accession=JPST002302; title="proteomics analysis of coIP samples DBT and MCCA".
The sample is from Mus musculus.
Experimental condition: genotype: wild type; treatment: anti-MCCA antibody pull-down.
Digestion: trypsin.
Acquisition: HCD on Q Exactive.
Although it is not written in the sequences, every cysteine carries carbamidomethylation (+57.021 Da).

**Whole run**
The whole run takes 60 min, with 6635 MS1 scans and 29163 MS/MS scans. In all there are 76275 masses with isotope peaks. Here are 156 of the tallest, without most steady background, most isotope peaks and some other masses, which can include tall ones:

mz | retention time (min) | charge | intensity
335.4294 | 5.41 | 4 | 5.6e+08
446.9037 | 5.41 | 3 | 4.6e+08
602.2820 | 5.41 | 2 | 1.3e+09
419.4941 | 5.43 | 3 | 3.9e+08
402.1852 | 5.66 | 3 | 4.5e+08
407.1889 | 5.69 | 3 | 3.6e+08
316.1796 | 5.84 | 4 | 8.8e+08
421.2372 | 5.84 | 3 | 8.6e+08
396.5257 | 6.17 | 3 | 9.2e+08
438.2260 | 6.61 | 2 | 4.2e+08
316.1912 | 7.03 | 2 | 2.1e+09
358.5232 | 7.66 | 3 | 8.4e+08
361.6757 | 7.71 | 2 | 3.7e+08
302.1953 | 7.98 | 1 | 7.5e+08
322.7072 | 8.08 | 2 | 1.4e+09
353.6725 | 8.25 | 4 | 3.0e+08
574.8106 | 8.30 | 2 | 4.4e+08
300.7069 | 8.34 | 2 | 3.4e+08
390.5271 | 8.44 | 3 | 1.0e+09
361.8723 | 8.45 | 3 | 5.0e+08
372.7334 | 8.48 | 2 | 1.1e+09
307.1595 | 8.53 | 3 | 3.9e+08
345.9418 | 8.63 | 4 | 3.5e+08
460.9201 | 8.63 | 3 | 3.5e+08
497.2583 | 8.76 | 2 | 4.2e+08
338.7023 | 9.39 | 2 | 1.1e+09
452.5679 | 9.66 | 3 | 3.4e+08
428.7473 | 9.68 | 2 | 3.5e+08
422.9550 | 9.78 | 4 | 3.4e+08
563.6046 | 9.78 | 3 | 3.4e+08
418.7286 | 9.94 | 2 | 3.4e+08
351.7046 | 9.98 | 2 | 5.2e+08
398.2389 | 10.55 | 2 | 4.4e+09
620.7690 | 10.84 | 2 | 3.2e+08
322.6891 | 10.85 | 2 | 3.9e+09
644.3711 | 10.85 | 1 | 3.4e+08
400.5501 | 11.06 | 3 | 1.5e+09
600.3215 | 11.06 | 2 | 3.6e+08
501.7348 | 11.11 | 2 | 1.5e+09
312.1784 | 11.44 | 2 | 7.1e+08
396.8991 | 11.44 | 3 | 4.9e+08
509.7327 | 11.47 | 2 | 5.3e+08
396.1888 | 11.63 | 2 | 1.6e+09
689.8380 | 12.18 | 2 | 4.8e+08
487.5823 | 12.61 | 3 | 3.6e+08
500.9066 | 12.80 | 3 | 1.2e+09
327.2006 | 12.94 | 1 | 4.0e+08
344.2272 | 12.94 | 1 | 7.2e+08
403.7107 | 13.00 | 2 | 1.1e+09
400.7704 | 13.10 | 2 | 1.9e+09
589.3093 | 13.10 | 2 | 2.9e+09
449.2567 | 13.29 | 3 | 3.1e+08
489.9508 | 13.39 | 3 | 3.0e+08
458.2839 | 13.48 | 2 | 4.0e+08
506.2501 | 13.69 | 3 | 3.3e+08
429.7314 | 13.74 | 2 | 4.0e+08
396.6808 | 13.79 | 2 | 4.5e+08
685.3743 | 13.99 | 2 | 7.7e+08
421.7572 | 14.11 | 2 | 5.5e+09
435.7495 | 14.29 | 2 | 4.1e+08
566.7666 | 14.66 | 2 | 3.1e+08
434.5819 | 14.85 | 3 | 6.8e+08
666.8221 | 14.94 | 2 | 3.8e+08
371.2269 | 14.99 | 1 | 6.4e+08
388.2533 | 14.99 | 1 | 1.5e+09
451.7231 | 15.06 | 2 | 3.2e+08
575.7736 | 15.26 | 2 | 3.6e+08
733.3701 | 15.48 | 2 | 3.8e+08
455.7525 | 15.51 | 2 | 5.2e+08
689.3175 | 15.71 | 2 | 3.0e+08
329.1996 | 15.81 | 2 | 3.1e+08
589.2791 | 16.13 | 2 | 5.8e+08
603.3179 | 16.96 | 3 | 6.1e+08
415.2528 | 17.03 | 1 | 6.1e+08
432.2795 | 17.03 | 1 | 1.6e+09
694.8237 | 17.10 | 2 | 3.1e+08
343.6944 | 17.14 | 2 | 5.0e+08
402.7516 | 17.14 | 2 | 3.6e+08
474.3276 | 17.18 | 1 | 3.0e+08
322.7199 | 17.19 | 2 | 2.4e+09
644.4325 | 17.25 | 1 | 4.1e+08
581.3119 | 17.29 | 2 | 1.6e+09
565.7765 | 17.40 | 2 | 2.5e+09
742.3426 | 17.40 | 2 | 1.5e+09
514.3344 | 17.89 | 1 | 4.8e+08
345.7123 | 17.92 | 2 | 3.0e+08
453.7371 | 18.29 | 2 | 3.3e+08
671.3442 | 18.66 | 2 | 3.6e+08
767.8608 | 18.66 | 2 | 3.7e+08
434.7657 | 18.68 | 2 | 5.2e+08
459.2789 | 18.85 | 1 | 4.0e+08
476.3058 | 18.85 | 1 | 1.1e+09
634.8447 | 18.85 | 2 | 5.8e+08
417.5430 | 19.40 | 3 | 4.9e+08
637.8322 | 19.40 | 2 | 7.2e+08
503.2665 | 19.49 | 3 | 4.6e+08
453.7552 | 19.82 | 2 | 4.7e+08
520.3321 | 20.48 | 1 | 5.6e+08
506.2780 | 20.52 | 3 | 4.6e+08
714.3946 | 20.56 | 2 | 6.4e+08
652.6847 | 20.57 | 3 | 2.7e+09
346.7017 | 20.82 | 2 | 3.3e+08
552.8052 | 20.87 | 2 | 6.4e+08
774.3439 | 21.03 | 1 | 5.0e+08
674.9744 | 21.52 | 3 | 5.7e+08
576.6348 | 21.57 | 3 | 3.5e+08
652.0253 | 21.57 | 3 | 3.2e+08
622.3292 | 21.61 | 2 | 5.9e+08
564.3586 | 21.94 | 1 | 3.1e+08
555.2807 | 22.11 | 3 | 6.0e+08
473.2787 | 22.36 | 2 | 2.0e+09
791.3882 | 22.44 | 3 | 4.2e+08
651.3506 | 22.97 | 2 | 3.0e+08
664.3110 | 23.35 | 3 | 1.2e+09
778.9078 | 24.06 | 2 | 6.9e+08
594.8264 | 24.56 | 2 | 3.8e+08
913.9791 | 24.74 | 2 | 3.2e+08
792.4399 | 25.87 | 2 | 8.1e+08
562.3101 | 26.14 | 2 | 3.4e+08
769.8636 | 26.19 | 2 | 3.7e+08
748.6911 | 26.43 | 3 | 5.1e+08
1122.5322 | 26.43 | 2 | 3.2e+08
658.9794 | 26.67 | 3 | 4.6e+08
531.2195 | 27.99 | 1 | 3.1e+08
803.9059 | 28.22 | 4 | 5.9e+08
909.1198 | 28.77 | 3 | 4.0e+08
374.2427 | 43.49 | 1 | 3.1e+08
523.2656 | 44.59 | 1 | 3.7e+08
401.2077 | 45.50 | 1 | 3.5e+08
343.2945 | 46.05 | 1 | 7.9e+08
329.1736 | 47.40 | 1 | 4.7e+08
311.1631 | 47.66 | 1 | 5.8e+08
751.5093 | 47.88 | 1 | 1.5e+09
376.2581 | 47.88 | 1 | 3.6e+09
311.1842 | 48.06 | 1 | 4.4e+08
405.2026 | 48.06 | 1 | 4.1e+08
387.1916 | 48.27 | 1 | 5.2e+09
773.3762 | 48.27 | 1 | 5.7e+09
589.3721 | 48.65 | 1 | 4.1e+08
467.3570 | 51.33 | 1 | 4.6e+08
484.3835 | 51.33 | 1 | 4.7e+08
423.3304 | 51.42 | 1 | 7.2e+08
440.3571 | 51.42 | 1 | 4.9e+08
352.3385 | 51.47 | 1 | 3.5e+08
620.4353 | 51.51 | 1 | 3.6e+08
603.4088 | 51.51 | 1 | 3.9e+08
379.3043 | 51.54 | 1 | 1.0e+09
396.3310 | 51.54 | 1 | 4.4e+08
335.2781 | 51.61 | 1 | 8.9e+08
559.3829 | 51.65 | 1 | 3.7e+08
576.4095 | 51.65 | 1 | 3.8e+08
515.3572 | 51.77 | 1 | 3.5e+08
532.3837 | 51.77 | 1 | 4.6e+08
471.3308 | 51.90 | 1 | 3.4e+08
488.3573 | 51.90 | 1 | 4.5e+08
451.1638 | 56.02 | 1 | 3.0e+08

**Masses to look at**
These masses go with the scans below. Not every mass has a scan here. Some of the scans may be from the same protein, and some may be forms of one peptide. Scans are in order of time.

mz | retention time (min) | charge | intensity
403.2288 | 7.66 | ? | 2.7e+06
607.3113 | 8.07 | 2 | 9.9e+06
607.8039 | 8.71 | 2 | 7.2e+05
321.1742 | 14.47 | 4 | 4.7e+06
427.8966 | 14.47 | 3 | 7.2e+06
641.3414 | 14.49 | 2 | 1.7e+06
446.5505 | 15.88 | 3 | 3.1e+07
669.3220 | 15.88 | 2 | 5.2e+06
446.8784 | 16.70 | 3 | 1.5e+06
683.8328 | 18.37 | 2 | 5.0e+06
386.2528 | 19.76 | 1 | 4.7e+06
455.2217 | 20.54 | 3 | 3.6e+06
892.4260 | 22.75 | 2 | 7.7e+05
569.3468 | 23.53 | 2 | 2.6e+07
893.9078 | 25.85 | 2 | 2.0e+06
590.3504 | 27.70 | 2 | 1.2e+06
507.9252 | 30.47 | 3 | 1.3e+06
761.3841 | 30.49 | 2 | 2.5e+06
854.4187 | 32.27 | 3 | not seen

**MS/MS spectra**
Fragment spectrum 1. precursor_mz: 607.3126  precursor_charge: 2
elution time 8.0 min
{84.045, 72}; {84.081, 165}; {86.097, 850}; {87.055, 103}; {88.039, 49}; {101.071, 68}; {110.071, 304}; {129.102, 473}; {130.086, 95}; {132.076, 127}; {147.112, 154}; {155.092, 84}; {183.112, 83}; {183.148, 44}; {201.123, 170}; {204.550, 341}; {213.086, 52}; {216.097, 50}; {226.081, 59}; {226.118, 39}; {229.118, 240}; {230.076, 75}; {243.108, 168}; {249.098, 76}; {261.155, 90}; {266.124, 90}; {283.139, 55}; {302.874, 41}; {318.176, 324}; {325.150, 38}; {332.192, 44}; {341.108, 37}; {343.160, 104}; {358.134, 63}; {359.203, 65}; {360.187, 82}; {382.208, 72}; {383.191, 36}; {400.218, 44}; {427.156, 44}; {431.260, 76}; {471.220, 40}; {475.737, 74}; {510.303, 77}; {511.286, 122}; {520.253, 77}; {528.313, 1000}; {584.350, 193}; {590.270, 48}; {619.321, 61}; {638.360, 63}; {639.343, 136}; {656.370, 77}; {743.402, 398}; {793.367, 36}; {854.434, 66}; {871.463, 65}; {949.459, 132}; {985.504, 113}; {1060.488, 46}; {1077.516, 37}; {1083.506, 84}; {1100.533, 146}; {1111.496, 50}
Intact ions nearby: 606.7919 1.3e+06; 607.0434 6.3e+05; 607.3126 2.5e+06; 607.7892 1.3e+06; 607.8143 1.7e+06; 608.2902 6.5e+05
Best match: IDNQSQPLGNK
Reliability: 99%
Protein: Tropomodulin-1 (Tmod1, P49813)
Marked peaks: 147.112 [y1], 261.155 [y2], 318.176 [y3], 431.260 [y4], 528.313 [y5], 656.370 [y6], 743.402 [y7], 871.463 [y8], 985.504 [y9], 1100.533 [y10], 229.118 [b2], 343.160 [b3], 471.220 [b4], 129.102 [y1-H2O], 130.086 [y1-NH3], 511.286 [y5-NH3], 639.343 [y6-NH3], 854.434 [y8-NH3], 1083.506 [y10-NH3], 325.150 [b3-H2O], 201.123 [a2], 216.097 [internal-QS], 226.118 [internal-QP], 230.076 [internal-DN], 243.108 [internal-NQ], 358.134 [internal-DNQ], 382.208 [internal-PLGN], 84.045 [imm Q-NH3], 84.081 [imm K-NH3], 86.097 [imm L/I], 87.055 [imm N], 88.039 [imm D], 101.071 [imm Q]

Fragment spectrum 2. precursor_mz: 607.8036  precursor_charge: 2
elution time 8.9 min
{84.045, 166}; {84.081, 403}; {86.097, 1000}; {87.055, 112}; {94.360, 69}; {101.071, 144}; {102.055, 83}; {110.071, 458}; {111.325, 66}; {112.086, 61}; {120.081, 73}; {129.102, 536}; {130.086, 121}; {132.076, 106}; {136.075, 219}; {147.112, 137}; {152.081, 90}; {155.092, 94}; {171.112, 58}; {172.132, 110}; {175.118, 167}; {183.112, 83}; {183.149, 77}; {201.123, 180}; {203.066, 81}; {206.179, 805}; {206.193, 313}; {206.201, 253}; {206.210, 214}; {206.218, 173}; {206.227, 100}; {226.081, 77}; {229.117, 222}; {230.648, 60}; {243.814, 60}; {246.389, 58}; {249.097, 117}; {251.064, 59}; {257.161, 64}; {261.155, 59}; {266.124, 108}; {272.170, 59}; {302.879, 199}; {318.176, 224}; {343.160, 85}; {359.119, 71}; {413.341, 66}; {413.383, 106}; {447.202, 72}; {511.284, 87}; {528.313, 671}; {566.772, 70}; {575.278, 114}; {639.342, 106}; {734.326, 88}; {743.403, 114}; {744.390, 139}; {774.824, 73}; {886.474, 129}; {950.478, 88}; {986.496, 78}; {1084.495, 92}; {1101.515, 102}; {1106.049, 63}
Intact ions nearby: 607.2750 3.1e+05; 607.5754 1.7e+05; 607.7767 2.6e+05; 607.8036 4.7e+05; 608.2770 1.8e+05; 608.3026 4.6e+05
Compared with scan 1, the neutral mass is about 0.98 Da heavier. The peaks in common include that scan's b2, b3, y1, y2, y3 and y5. Shifted by that mass: scan 1's y7 to 744.390, y9 to 986.496, y10 to 1101.515.
Best match: IDNQSQ(deam)PLGNK
Reliability: 55%
Runners-up: IDNQ(deam)SQPLGNK (40%)
Protein: Tropomodulin-1 (Tmod1, P49813)
Marked peaks (best match): 147.112 [y1], 261.155 [y2], 318.176 [y3], 528.313 [y5], 744.390 [y7], 986.496 [y9], 1101.515 [y10], 229.117 [b2], 343.160 [b3], 129.102 [y1-H2O], 130.086 [y1-NH3], 511.284 [y5-NH3], 1084.495 [y10-NH3], 201.123 [a2], 84.045 [imm Q-NH3], 84.081 [imm K-NH3], 86.097 [imm L/I], 87.055 [imm N], 101.071 [imm Q]

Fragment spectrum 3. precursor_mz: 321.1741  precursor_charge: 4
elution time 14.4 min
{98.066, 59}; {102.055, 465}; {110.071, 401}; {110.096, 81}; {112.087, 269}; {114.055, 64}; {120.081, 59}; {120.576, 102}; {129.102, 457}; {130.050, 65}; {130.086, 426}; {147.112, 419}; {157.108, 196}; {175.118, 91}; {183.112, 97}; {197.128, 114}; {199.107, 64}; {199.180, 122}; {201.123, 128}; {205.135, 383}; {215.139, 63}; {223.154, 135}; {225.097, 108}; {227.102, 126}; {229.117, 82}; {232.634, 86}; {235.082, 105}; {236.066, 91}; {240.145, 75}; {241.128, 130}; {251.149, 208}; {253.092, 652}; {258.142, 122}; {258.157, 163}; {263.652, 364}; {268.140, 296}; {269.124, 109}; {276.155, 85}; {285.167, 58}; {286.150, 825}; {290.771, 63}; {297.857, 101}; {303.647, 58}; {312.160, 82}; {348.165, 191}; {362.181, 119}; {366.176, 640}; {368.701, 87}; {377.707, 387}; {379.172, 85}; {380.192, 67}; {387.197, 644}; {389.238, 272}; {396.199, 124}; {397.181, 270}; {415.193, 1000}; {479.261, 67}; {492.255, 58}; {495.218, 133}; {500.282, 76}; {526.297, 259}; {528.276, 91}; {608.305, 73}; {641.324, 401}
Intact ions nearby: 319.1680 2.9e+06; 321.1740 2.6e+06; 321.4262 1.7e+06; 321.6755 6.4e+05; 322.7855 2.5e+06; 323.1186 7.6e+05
Best match: REELLDHLEK
Reliability: 99%
Protein: Tropomodulin-1 (Tmod1, P49813)
Marked peaks: 147.112 [y1], 276.155 [y2], 389.238 [y3], 526.297 [y4], 263.652 [y4++], 641.324 [y5], 377.707 [y6++], 286.150 [b2], 415.193 [b3], 528.276 [b4], 129.102 [y1-H2O], 130.086 [y1-NH3], 258.142 [y2-H2O], 312.160 [y5-H2O++], 368.701 [y6-H2O++], 268.140 [b2-H2O], 269.124 [b2-NH3], 397.181 [b3-H2O], 258.157 [a2], 387.197 [a3], 500.282 [a4], 201.123 [internal-LD-CO], 223.154 [internal-HL-CO], 225.097 [internal-DH-CO], 229.117 [internal-LD], 251.149 [internal-HL], 253.092 [internal-DH], 362.181 [internal-HLE-H2O], 366.176 [internal-LDH], 380.192 [internal-HLE], 479.261 [internal-LLDH], 495.218 [internal-DHLE], 102.055 [imm E], 110.071 [imm H], 112.087 [imm R-NH3]

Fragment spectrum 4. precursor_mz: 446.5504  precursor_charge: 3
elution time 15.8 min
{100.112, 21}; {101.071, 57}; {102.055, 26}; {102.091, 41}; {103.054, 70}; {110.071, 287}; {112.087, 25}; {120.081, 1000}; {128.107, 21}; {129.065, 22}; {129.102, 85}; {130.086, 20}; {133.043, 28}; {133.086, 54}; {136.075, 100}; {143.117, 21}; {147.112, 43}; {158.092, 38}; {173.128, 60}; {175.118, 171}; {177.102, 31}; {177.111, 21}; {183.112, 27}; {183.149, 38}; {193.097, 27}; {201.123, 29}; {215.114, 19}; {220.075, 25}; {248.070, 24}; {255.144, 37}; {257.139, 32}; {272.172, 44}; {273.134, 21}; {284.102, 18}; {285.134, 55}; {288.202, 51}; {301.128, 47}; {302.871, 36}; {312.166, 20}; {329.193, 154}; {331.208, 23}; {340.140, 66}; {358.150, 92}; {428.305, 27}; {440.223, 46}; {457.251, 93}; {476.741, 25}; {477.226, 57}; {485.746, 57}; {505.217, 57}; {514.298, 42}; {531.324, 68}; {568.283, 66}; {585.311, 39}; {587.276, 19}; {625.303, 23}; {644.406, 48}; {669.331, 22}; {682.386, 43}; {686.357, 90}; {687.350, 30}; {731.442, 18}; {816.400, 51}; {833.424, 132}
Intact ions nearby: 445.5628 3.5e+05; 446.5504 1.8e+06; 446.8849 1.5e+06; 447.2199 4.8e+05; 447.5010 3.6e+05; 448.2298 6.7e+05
Best match: FGYHFTQQGPR
Reliability: 99%
Protein: Tropomodulin-1 (Tmod1, P49813) (or a close relative)
Marked peaks: 175.118 [y1], 272.172 [y2], 329.193 [y3], 457.251 [y4], 585.311 [y5], 686.357 [y6], 833.424 [y7], 485.746 [y8++], 505.217 [b4], 158.092 [y1-NH3], 255.144 [y2-NH3], 312.166 [y3-NH3], 440.223 [y4-NH3], 568.283 [y5-NH3], 669.331 [y6-NH3], 816.400 [y7-NH3], 476.741 [y8-H2O++], 587.276 [y10-NH3++], 177.102 [a2], 477.226 [a4], 257.139 [internal-HF-CO], 273.134 [internal-YH-CO], 285.134 [internal-HF], 301.128 [internal-YH], 358.150 [internal-GYH], 101.071 [imm Q], 110.071 [imm H], 112.087 [imm R-NH3], 120.081 [imm F], 136.075 [imm Y]
Probably co-isolated: CSLSLVGR, charge 2, m/z 446.24; its peaks: 248.070 [b2], 331.208 [y3], 531.324 [y5], 644.406 [y6], 731.442 [y7]

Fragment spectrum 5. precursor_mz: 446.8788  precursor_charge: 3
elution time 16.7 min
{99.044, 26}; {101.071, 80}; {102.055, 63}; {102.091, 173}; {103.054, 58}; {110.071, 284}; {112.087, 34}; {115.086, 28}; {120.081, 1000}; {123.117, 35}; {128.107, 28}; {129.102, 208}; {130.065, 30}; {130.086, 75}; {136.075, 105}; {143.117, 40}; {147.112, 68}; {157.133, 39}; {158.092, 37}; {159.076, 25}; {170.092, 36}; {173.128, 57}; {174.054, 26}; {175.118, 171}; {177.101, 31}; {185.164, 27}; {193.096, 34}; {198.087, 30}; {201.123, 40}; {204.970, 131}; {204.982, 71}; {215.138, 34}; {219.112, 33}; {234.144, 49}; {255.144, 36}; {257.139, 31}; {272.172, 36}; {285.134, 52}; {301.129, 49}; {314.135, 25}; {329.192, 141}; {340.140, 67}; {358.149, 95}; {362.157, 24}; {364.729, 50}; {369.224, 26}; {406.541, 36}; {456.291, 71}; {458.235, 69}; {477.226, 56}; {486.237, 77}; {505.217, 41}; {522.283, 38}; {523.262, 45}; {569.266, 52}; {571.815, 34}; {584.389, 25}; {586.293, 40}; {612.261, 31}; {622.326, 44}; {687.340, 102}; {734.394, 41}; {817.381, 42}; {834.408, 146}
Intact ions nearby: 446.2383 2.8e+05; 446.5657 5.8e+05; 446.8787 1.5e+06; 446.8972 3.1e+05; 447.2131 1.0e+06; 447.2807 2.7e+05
Compared with scan 4, the neutral mass is about 0.99 Da heavier. Shared peaks include scan 4's b4, y1, y2 and y3. Shifted by that mass, divided by the ion's charge: that scan's y4 to 458.235, y5 to 586.293, y6 to 687.340, y7 to 834.408, y8++ to 486.237.
Best match: FGYHFTQQ(deam)GPR
Reliability: 99%
Protein: Tropomodulin-1 (Tmod1, P49813) (or a close relative)
Marked peaks: 175.118 [y1], 272.172 [y2], 329.192 [y3], 458.235 [y4], 586.293 [y5], 687.340 [y6], 834.408 [y7], 486.237 [y8++], 505.217 [b4], 158.092 [y1-NH3], 255.144 [y2-NH3], 569.266 [y5-NH3], 285.134 [y5-NH3++], 817.381 [y7-NH3], 177.101 [a2], 477.226 [a4], 301.129 [internal-YH], 358.149 [internal-GYH], 101.071 [imm Q], 110.071 [imm H], 112.087 [imm R-NH3], 120.081 [imm F], 136.075 [imm Y]

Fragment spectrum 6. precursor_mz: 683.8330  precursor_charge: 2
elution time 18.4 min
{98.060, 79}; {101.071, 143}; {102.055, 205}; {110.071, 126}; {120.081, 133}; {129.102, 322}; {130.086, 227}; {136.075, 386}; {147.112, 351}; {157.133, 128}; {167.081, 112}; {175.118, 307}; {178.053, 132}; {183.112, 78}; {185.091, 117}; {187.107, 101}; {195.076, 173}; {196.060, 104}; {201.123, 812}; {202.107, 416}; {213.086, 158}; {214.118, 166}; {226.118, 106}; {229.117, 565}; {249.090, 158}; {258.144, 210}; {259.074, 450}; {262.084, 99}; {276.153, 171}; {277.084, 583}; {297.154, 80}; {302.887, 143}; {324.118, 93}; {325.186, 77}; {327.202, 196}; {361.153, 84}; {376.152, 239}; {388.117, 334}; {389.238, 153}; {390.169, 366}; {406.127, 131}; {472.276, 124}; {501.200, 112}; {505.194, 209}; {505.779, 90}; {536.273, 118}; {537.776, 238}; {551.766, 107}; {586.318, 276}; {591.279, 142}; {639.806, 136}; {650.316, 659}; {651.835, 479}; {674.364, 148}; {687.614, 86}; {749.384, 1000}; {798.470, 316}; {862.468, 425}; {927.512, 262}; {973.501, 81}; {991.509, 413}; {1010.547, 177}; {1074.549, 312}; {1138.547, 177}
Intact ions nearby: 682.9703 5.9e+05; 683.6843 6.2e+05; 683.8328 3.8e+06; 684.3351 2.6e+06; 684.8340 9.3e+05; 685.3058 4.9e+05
Best match: VEM(ox)EIVNM(ox)LEK
Reliability: 99%
Protein: Tropomodulin-1 (Tmod1, P49813)
Marked peaks: 147.112 [y1], 276.153 [y2], 389.238 [y3], 536.273 [y4], 650.316 [y5], 749.384 [y6], 862.468 [y7], 991.509 [y8], 1138.547 [y9], 229.117 [b2], 376.152 [b3], 505.194 [b4], 129.102 [y1-H2O], 130.086 [y1-NH3], 258.144 [y2-H2O], 472.276 [y4-CH4SO], 586.318 [y5-CH4SO], 798.470 [y7-CH4SO], 927.512 [y8-CH4SO], 973.501 [y8-H2O], 1074.549 [y9-CH4SO], 201.123 [a2], 651.835 [precursor-CH4SO++], 327.202 [internal-IVN], 361.153 [internal-VNM(ox)], 388.117 [internal-EM(ox)E-H2O], 390.169 [internal-M(ox)EI], 406.127 [internal-EM(ox)E], 102.055 [imm E]

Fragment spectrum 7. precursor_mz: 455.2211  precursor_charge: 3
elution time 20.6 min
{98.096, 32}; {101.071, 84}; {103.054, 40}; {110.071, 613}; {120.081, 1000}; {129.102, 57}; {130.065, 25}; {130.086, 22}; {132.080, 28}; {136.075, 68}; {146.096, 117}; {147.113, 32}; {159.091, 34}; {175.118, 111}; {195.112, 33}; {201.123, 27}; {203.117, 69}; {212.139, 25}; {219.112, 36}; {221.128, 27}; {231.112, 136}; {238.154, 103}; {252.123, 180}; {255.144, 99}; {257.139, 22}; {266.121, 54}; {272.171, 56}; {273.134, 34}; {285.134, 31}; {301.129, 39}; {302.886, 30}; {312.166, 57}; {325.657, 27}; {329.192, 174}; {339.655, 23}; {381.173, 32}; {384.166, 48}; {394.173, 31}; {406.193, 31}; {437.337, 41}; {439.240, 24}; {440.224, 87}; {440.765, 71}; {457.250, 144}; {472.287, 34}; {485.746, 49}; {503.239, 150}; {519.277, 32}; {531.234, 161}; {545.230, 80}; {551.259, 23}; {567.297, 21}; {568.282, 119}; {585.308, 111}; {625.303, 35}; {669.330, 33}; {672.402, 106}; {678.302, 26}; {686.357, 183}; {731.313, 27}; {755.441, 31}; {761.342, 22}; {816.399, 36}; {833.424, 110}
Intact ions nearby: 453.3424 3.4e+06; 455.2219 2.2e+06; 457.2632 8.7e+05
Relative to scan 4, the neutral mass is about 26.01 Da heavier. The peaks in common include that scan's y1, y2, y3, y4, y5, y6, y7 and y8++. Moved by the same mass: that scan's b4 to 531.234.
Best match: (+26)-FGYHFTQQGPR
Reliability: 85%
Protein: Tropomodulin-1 (Tmod1, P49813) (or a close relative)
Marked peaks: 175.118 [y1], 272.171 [y2], 329.192 [y3], 457.250 [y4], 585.308 [y5], 686.357 [y6], 833.424 [y7], 485.746 [y8++], 231.112 [b2], 394.173 [b3], 531.234 [b4], 266.121 [b4++], 678.302 [b5], 339.655 [b5++], 255.144 [y2-NH3], 312.166 [y3-NH3], 439.240 [y4-H2O], 440.224 [y4-NH3], 568.282 [y5-NH3], 669.330 [y6-NH3], 816.399 [y7-NH3], 761.342 [b6-H2O], 381.173 [b6-H2O++], 146.096 [a1], 203.117 [a2], 503.239 [a4], 257.139 [internal-HF-CO], 273.134 [internal-YH-CO], 285.134 [internal-HF], 301.129 [internal-YH], 101.071 [imm Q], 110.071 [imm H], 120.081 [imm F], 136.075 [imm Y]

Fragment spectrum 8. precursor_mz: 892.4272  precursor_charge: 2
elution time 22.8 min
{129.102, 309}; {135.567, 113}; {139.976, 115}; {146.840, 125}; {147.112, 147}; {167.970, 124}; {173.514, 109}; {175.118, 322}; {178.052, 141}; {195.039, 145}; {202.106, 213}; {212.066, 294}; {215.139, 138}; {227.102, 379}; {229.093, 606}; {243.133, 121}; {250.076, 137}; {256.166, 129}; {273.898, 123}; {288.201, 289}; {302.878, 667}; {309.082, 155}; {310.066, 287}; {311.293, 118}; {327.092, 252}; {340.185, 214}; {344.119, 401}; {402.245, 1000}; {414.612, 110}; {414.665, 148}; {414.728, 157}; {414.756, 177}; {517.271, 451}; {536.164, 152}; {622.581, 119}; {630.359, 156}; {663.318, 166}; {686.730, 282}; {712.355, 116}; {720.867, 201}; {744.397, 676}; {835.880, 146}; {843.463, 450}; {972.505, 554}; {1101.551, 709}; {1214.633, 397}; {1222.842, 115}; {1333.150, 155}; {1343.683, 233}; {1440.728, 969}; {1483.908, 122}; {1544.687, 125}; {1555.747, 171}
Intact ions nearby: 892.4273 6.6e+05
Best match: NNDPELEEVNLN(deam)NIR
Reliability: 90%
Runners-up: NNDPELEEVNLNN(deam)IR (5%)
Protein: Tropomodulin-1 (Tmod1, P49813)
Marked peaks (best match): 175.118 [y1], 288.201 [y2], 402.245 [y3], 517.271 [y4], 630.359 [y5], 744.397 [y6], 843.463 [y7], 972.505 [y8], 1101.551 [y9], 1214.633 [y10], 1343.683 [y11], 1440.728 [y12], 720.867 [y12++], 1555.747 [y13], 229.093 [b2], 344.119 [b3], 712.355 [y12-NH3++], 212.066 [b2-NH3], 327.092 [b3-NH3], 215.139 [internal-EL-CO], 227.102 [internal-PE], 243.133 [internal-EL], 340.185 [internal-PEL]

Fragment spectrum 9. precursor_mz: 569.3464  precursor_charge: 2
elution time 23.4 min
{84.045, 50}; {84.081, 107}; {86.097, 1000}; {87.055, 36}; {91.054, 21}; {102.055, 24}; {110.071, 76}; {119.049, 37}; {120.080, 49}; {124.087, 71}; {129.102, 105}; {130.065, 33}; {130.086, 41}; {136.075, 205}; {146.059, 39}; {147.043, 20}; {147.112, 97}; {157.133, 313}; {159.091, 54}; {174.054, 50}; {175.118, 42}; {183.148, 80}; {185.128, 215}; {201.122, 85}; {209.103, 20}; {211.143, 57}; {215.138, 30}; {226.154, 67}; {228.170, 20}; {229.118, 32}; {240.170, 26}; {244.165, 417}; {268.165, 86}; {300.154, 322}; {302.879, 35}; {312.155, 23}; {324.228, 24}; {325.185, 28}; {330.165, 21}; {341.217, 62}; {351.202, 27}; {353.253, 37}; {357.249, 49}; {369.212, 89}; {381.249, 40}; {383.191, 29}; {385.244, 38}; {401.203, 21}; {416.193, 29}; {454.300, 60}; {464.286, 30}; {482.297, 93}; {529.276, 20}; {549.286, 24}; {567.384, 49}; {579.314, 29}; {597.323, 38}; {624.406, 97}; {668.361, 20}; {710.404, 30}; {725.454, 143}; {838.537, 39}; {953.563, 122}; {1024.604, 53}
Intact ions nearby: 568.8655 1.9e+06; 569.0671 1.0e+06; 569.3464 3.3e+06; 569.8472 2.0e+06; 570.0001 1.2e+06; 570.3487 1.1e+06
Best match: LADLTGPIIPK
Reliability: 99%
Protein: Tropomodulin-1 (Tmod1, P49813)
Marked peaks: 147.112 [y1], 244.165 [y2], 357.249 [y3], 567.384 [y5], 624.406 [y6], 725.454 [y7], 838.537 [y8], 953.563 [y9], 1024.604 [y10], 185.128 [b2], 300.154 [b3], 668.361 [b7], 129.102 [y1-H2O], 130.086 [y1-NH3], 226.154 [y2-H2O], 157.133 [a2], 183.148 [internal-PI-CO], 201.122 [internal-DL-CO], 211.143 [internal-PI], 215.138 [internal-LT], 229.118 [internal-DL], 268.165 [internal-GPI], 312.155 [internal-DLT-H2O], 324.228 [internal-PII], 330.165 [internal-DLT], 369.212 [internal-LTGP], 381.249 [internal-GPII], 401.203 [internal-ADLT], 84.081 [imm K-NH3], 86.097 [imm L/I]

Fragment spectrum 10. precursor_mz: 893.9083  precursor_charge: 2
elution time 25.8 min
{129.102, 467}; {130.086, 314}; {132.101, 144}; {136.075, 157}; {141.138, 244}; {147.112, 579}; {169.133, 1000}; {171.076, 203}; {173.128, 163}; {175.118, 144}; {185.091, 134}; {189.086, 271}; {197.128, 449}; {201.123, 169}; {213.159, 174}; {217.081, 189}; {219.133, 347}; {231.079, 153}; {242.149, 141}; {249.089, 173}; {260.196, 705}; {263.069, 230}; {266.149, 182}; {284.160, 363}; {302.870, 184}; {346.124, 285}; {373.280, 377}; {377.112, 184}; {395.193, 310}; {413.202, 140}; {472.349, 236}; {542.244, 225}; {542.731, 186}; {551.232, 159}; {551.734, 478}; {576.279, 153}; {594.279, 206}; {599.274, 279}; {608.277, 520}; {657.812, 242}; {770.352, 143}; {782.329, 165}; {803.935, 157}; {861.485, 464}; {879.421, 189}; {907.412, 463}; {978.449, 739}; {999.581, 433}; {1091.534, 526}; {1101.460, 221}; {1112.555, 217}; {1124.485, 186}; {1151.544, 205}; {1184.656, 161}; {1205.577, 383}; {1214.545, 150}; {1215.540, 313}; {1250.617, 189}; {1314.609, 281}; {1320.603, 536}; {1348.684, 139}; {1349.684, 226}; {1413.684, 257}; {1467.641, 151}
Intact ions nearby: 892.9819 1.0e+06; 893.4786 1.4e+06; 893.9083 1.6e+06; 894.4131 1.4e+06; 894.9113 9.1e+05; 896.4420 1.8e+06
Best match: (+26)-AISDELDHALNDM(ox)TSI
Reliability: 85%
Protein: Tropomyosin alpha-3 chain (Tpm3, P21107)
Marked peaks: 132.101 [y1], 219.133 [y2], 413.202 [b4], 542.244 [b5], 770.352 [b7], 907.412 [b8], 978.449 [b9], 1091.534 [b10], 1205.577 [b11], 1320.603 [b12], 1467.641 [b13], 201.123 [y2-H2O], 395.193 [b4-H2O], 879.421 [a8], 377.112 [internal-NDM(ox)]

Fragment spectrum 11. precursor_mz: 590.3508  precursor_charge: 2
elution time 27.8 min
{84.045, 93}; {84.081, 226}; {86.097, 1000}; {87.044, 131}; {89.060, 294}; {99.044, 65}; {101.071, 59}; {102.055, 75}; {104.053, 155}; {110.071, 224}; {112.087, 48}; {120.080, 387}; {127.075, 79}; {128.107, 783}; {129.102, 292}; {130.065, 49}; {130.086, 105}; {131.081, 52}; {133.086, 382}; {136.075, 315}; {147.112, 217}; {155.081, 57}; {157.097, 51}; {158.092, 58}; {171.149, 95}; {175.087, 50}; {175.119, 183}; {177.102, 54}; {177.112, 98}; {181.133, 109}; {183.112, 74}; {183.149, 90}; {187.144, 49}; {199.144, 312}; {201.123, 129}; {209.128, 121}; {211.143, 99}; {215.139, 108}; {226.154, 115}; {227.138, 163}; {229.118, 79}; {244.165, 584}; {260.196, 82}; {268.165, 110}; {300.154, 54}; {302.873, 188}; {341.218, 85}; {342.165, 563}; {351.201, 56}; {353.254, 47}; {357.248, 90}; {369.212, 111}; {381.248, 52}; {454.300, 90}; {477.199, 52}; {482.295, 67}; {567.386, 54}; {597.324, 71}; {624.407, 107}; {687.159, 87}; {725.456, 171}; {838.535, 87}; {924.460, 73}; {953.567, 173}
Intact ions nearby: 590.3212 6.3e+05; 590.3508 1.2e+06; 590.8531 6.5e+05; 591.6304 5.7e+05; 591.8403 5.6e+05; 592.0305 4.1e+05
Against scan 9, the neutral mass is about 42.01 Da heavier. Recurring here: scan 9's y1, y2, y3, y5, y6, y7, y8 and y9. Moved by the same mass: scan 9's b2 to 227.138, b3 to 342.165.
Best match: (ac)-LADLTGPIIPK
Reliability: 85%
Protein: Tropomodulin-1 (Tmod1, P49813)
Marked peaks: 147.112 [y1], 244.165 [y2], 357.248 [y3], 567.386 [y5], 624.407 [y6], 725.456 [y7], 838.535 [y8], 953.567 [y9], 227.138 [b2], 342.165 [b3], 129.102 [y1-H2O], 130.086 [y1-NH3], 226.154 [y2-H2O], 209.128 [b2-H2O], 128.107 [a1], 199.144 [a2], 155.081 [internal-GP], 183.149 [internal-PI-CO], 187.144 [internal-LT-CO], 201.123 [internal-DL-CO], 211.143 [internal-PI], 215.139 [internal-LT], 229.118 [internal-DL], 268.165 [internal-GPI], 300.154 [internal-ADL], 369.212 [internal-LTGP], 381.248 [internal-GPII], 84.081 [imm K-NH3], 86.097 [imm L/I]

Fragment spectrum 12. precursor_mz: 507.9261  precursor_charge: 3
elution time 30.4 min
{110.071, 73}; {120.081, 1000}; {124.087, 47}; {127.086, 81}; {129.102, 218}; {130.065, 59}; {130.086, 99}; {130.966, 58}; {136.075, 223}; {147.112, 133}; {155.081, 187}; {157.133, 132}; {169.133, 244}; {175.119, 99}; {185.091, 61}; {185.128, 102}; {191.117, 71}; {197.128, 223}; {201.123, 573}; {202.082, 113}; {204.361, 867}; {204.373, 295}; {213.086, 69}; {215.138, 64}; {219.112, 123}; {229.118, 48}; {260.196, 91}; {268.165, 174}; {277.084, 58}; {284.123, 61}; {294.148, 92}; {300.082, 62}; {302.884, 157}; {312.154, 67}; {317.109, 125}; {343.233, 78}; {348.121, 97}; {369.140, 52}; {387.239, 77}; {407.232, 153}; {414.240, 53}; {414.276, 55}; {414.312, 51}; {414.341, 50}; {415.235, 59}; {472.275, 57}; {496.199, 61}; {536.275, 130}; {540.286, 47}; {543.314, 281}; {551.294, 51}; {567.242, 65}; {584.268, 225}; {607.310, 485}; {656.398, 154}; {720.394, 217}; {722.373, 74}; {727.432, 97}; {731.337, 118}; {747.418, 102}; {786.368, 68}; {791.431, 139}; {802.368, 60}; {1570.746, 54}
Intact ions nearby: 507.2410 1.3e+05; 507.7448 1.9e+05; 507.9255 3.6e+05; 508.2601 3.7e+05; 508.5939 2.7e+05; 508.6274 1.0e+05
Best match: SNDPVAFALAEM(ox)LK
Reliability: 99%
Protein: Tropomodulin-1 (Tmod1, P49813)
Marked peaks: 147.112 [y1], 260.196 [y2], 407.232 [y3], 536.275 [y4], 607.310 [y5], 720.394 [y6], 791.431 [y7], 202.082 [b2], 317.109 [b3], 584.268 [b6], 731.337 [b7], 802.368 [b8], 129.102 [y1-H2O], 130.086 [y1-NH3], 343.233 [y3-CH4SO], 472.275 [y4-CH4SO], 543.314 [y5-CH4SO], 656.398 [y6-CH4SO], 727.432 [y7-CH4SO], 300.082 [b3-NH3], 496.199 [b5-NH3], 567.242 [b6-NH3], 268.165 [internal-PVA], 312.154 [internal-DPV], 348.121 [internal-AEM(ox)], 415.235 [internal-PVAF], 120.081 [imm F]

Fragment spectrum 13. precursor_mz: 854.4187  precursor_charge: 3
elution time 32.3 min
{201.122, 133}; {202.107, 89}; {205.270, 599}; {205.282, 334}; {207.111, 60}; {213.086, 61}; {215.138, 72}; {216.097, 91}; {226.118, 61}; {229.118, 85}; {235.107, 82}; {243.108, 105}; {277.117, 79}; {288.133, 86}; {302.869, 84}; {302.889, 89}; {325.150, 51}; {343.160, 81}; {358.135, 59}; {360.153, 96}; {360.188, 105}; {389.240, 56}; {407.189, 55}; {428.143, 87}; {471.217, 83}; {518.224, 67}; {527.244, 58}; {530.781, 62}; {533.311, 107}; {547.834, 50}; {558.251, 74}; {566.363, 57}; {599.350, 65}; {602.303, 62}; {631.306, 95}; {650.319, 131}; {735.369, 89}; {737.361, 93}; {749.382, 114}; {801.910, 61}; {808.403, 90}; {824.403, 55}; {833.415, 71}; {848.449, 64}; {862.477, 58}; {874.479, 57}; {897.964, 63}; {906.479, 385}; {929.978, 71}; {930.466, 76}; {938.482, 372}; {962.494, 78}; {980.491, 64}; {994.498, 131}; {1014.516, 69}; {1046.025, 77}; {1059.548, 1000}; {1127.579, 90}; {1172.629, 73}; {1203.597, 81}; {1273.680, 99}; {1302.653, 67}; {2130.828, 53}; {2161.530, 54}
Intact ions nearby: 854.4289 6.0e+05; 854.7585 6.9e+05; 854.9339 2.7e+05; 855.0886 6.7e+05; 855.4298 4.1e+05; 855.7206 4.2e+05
Best match: IDNQSQPLGNKVEM(diox)EIVNMLEK
Reliability: 25%
Runners-up: IDNQSQPLGNKVEMEIVNM(diox)LEK (15%)
Protein: Tropomodulin-1 (Tmod1, P49813), if the peptide is right
Marked peaks (best match): 389.240 [y3], 833.415 [y14++], 938.482 [y16++], 1046.025 [y18++], 229.118 [b2], 343.160 [b3], 471.217 [b4], 558.251 [b5], 824.403 [y14-H2O++], 325.150 [b3-H2O], 201.122 [a2]

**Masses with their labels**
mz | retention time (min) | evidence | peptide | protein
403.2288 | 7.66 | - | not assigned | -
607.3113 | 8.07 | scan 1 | IDNQSQPLGNK | Tmod1
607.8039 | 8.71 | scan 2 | IDNQSQ(deam)PLGNK (site uncertain) | Tmod1
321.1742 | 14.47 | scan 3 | REELLDHLEK | Tmod1
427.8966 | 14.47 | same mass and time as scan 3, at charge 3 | REELLDHLEK | Tmod1
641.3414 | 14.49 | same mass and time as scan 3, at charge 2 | REELLDHLEK | Tmod1
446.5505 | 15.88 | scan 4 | FGYHFTQQGPR | Tmod1 (or a close relative)
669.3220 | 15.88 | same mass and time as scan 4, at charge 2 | FGYHFTQQGPR | Tmod1 (or a close relative)
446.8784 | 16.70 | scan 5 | FGYHFTQQ(deam)GPR | Tmod1 (or a close relative)
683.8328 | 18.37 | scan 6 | VEM(ox)EIVNM(ox)LEK | Tmod1
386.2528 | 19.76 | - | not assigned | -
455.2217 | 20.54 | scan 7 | (+26)-FGYHFTQQGPR | Tmod1 (or a close relative)
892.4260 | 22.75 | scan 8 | NNDPELEEVNLN(deam)NIR (site uncertain) | Tmod1
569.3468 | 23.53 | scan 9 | LADLTGPIIPK | Tmod1
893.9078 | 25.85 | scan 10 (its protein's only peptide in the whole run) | (+26)-AISDELDHALNDM(ox)TSI | Tpm3 (rests on one peptide)
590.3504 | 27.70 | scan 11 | (ac)-LADLTGPIIPK | Tmod1
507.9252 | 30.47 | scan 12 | SNDPVAFALAEM(ox)LK | Tmod1
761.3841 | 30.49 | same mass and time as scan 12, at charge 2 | SNDPVAFALAEM(ox)LK | Tmod1
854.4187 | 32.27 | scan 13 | IDNQSQPLGNKVEM(diox)EIVNMLEK (only a guess) | Tmod1, if the peptide is right

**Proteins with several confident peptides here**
- Scans 1, 2, 3, 4, 5, 6, 7, 8, 9, 11 and 12: 7 peptides of Tropomodulin-1 (Tmod1, P49813). These scans cover residues 64-73, 192-206, 236-249, 287-308, 315-325 and 344-354 of its 359 residues. 1 of the peptides could also come from a close relative. Scan 13 may belong here too.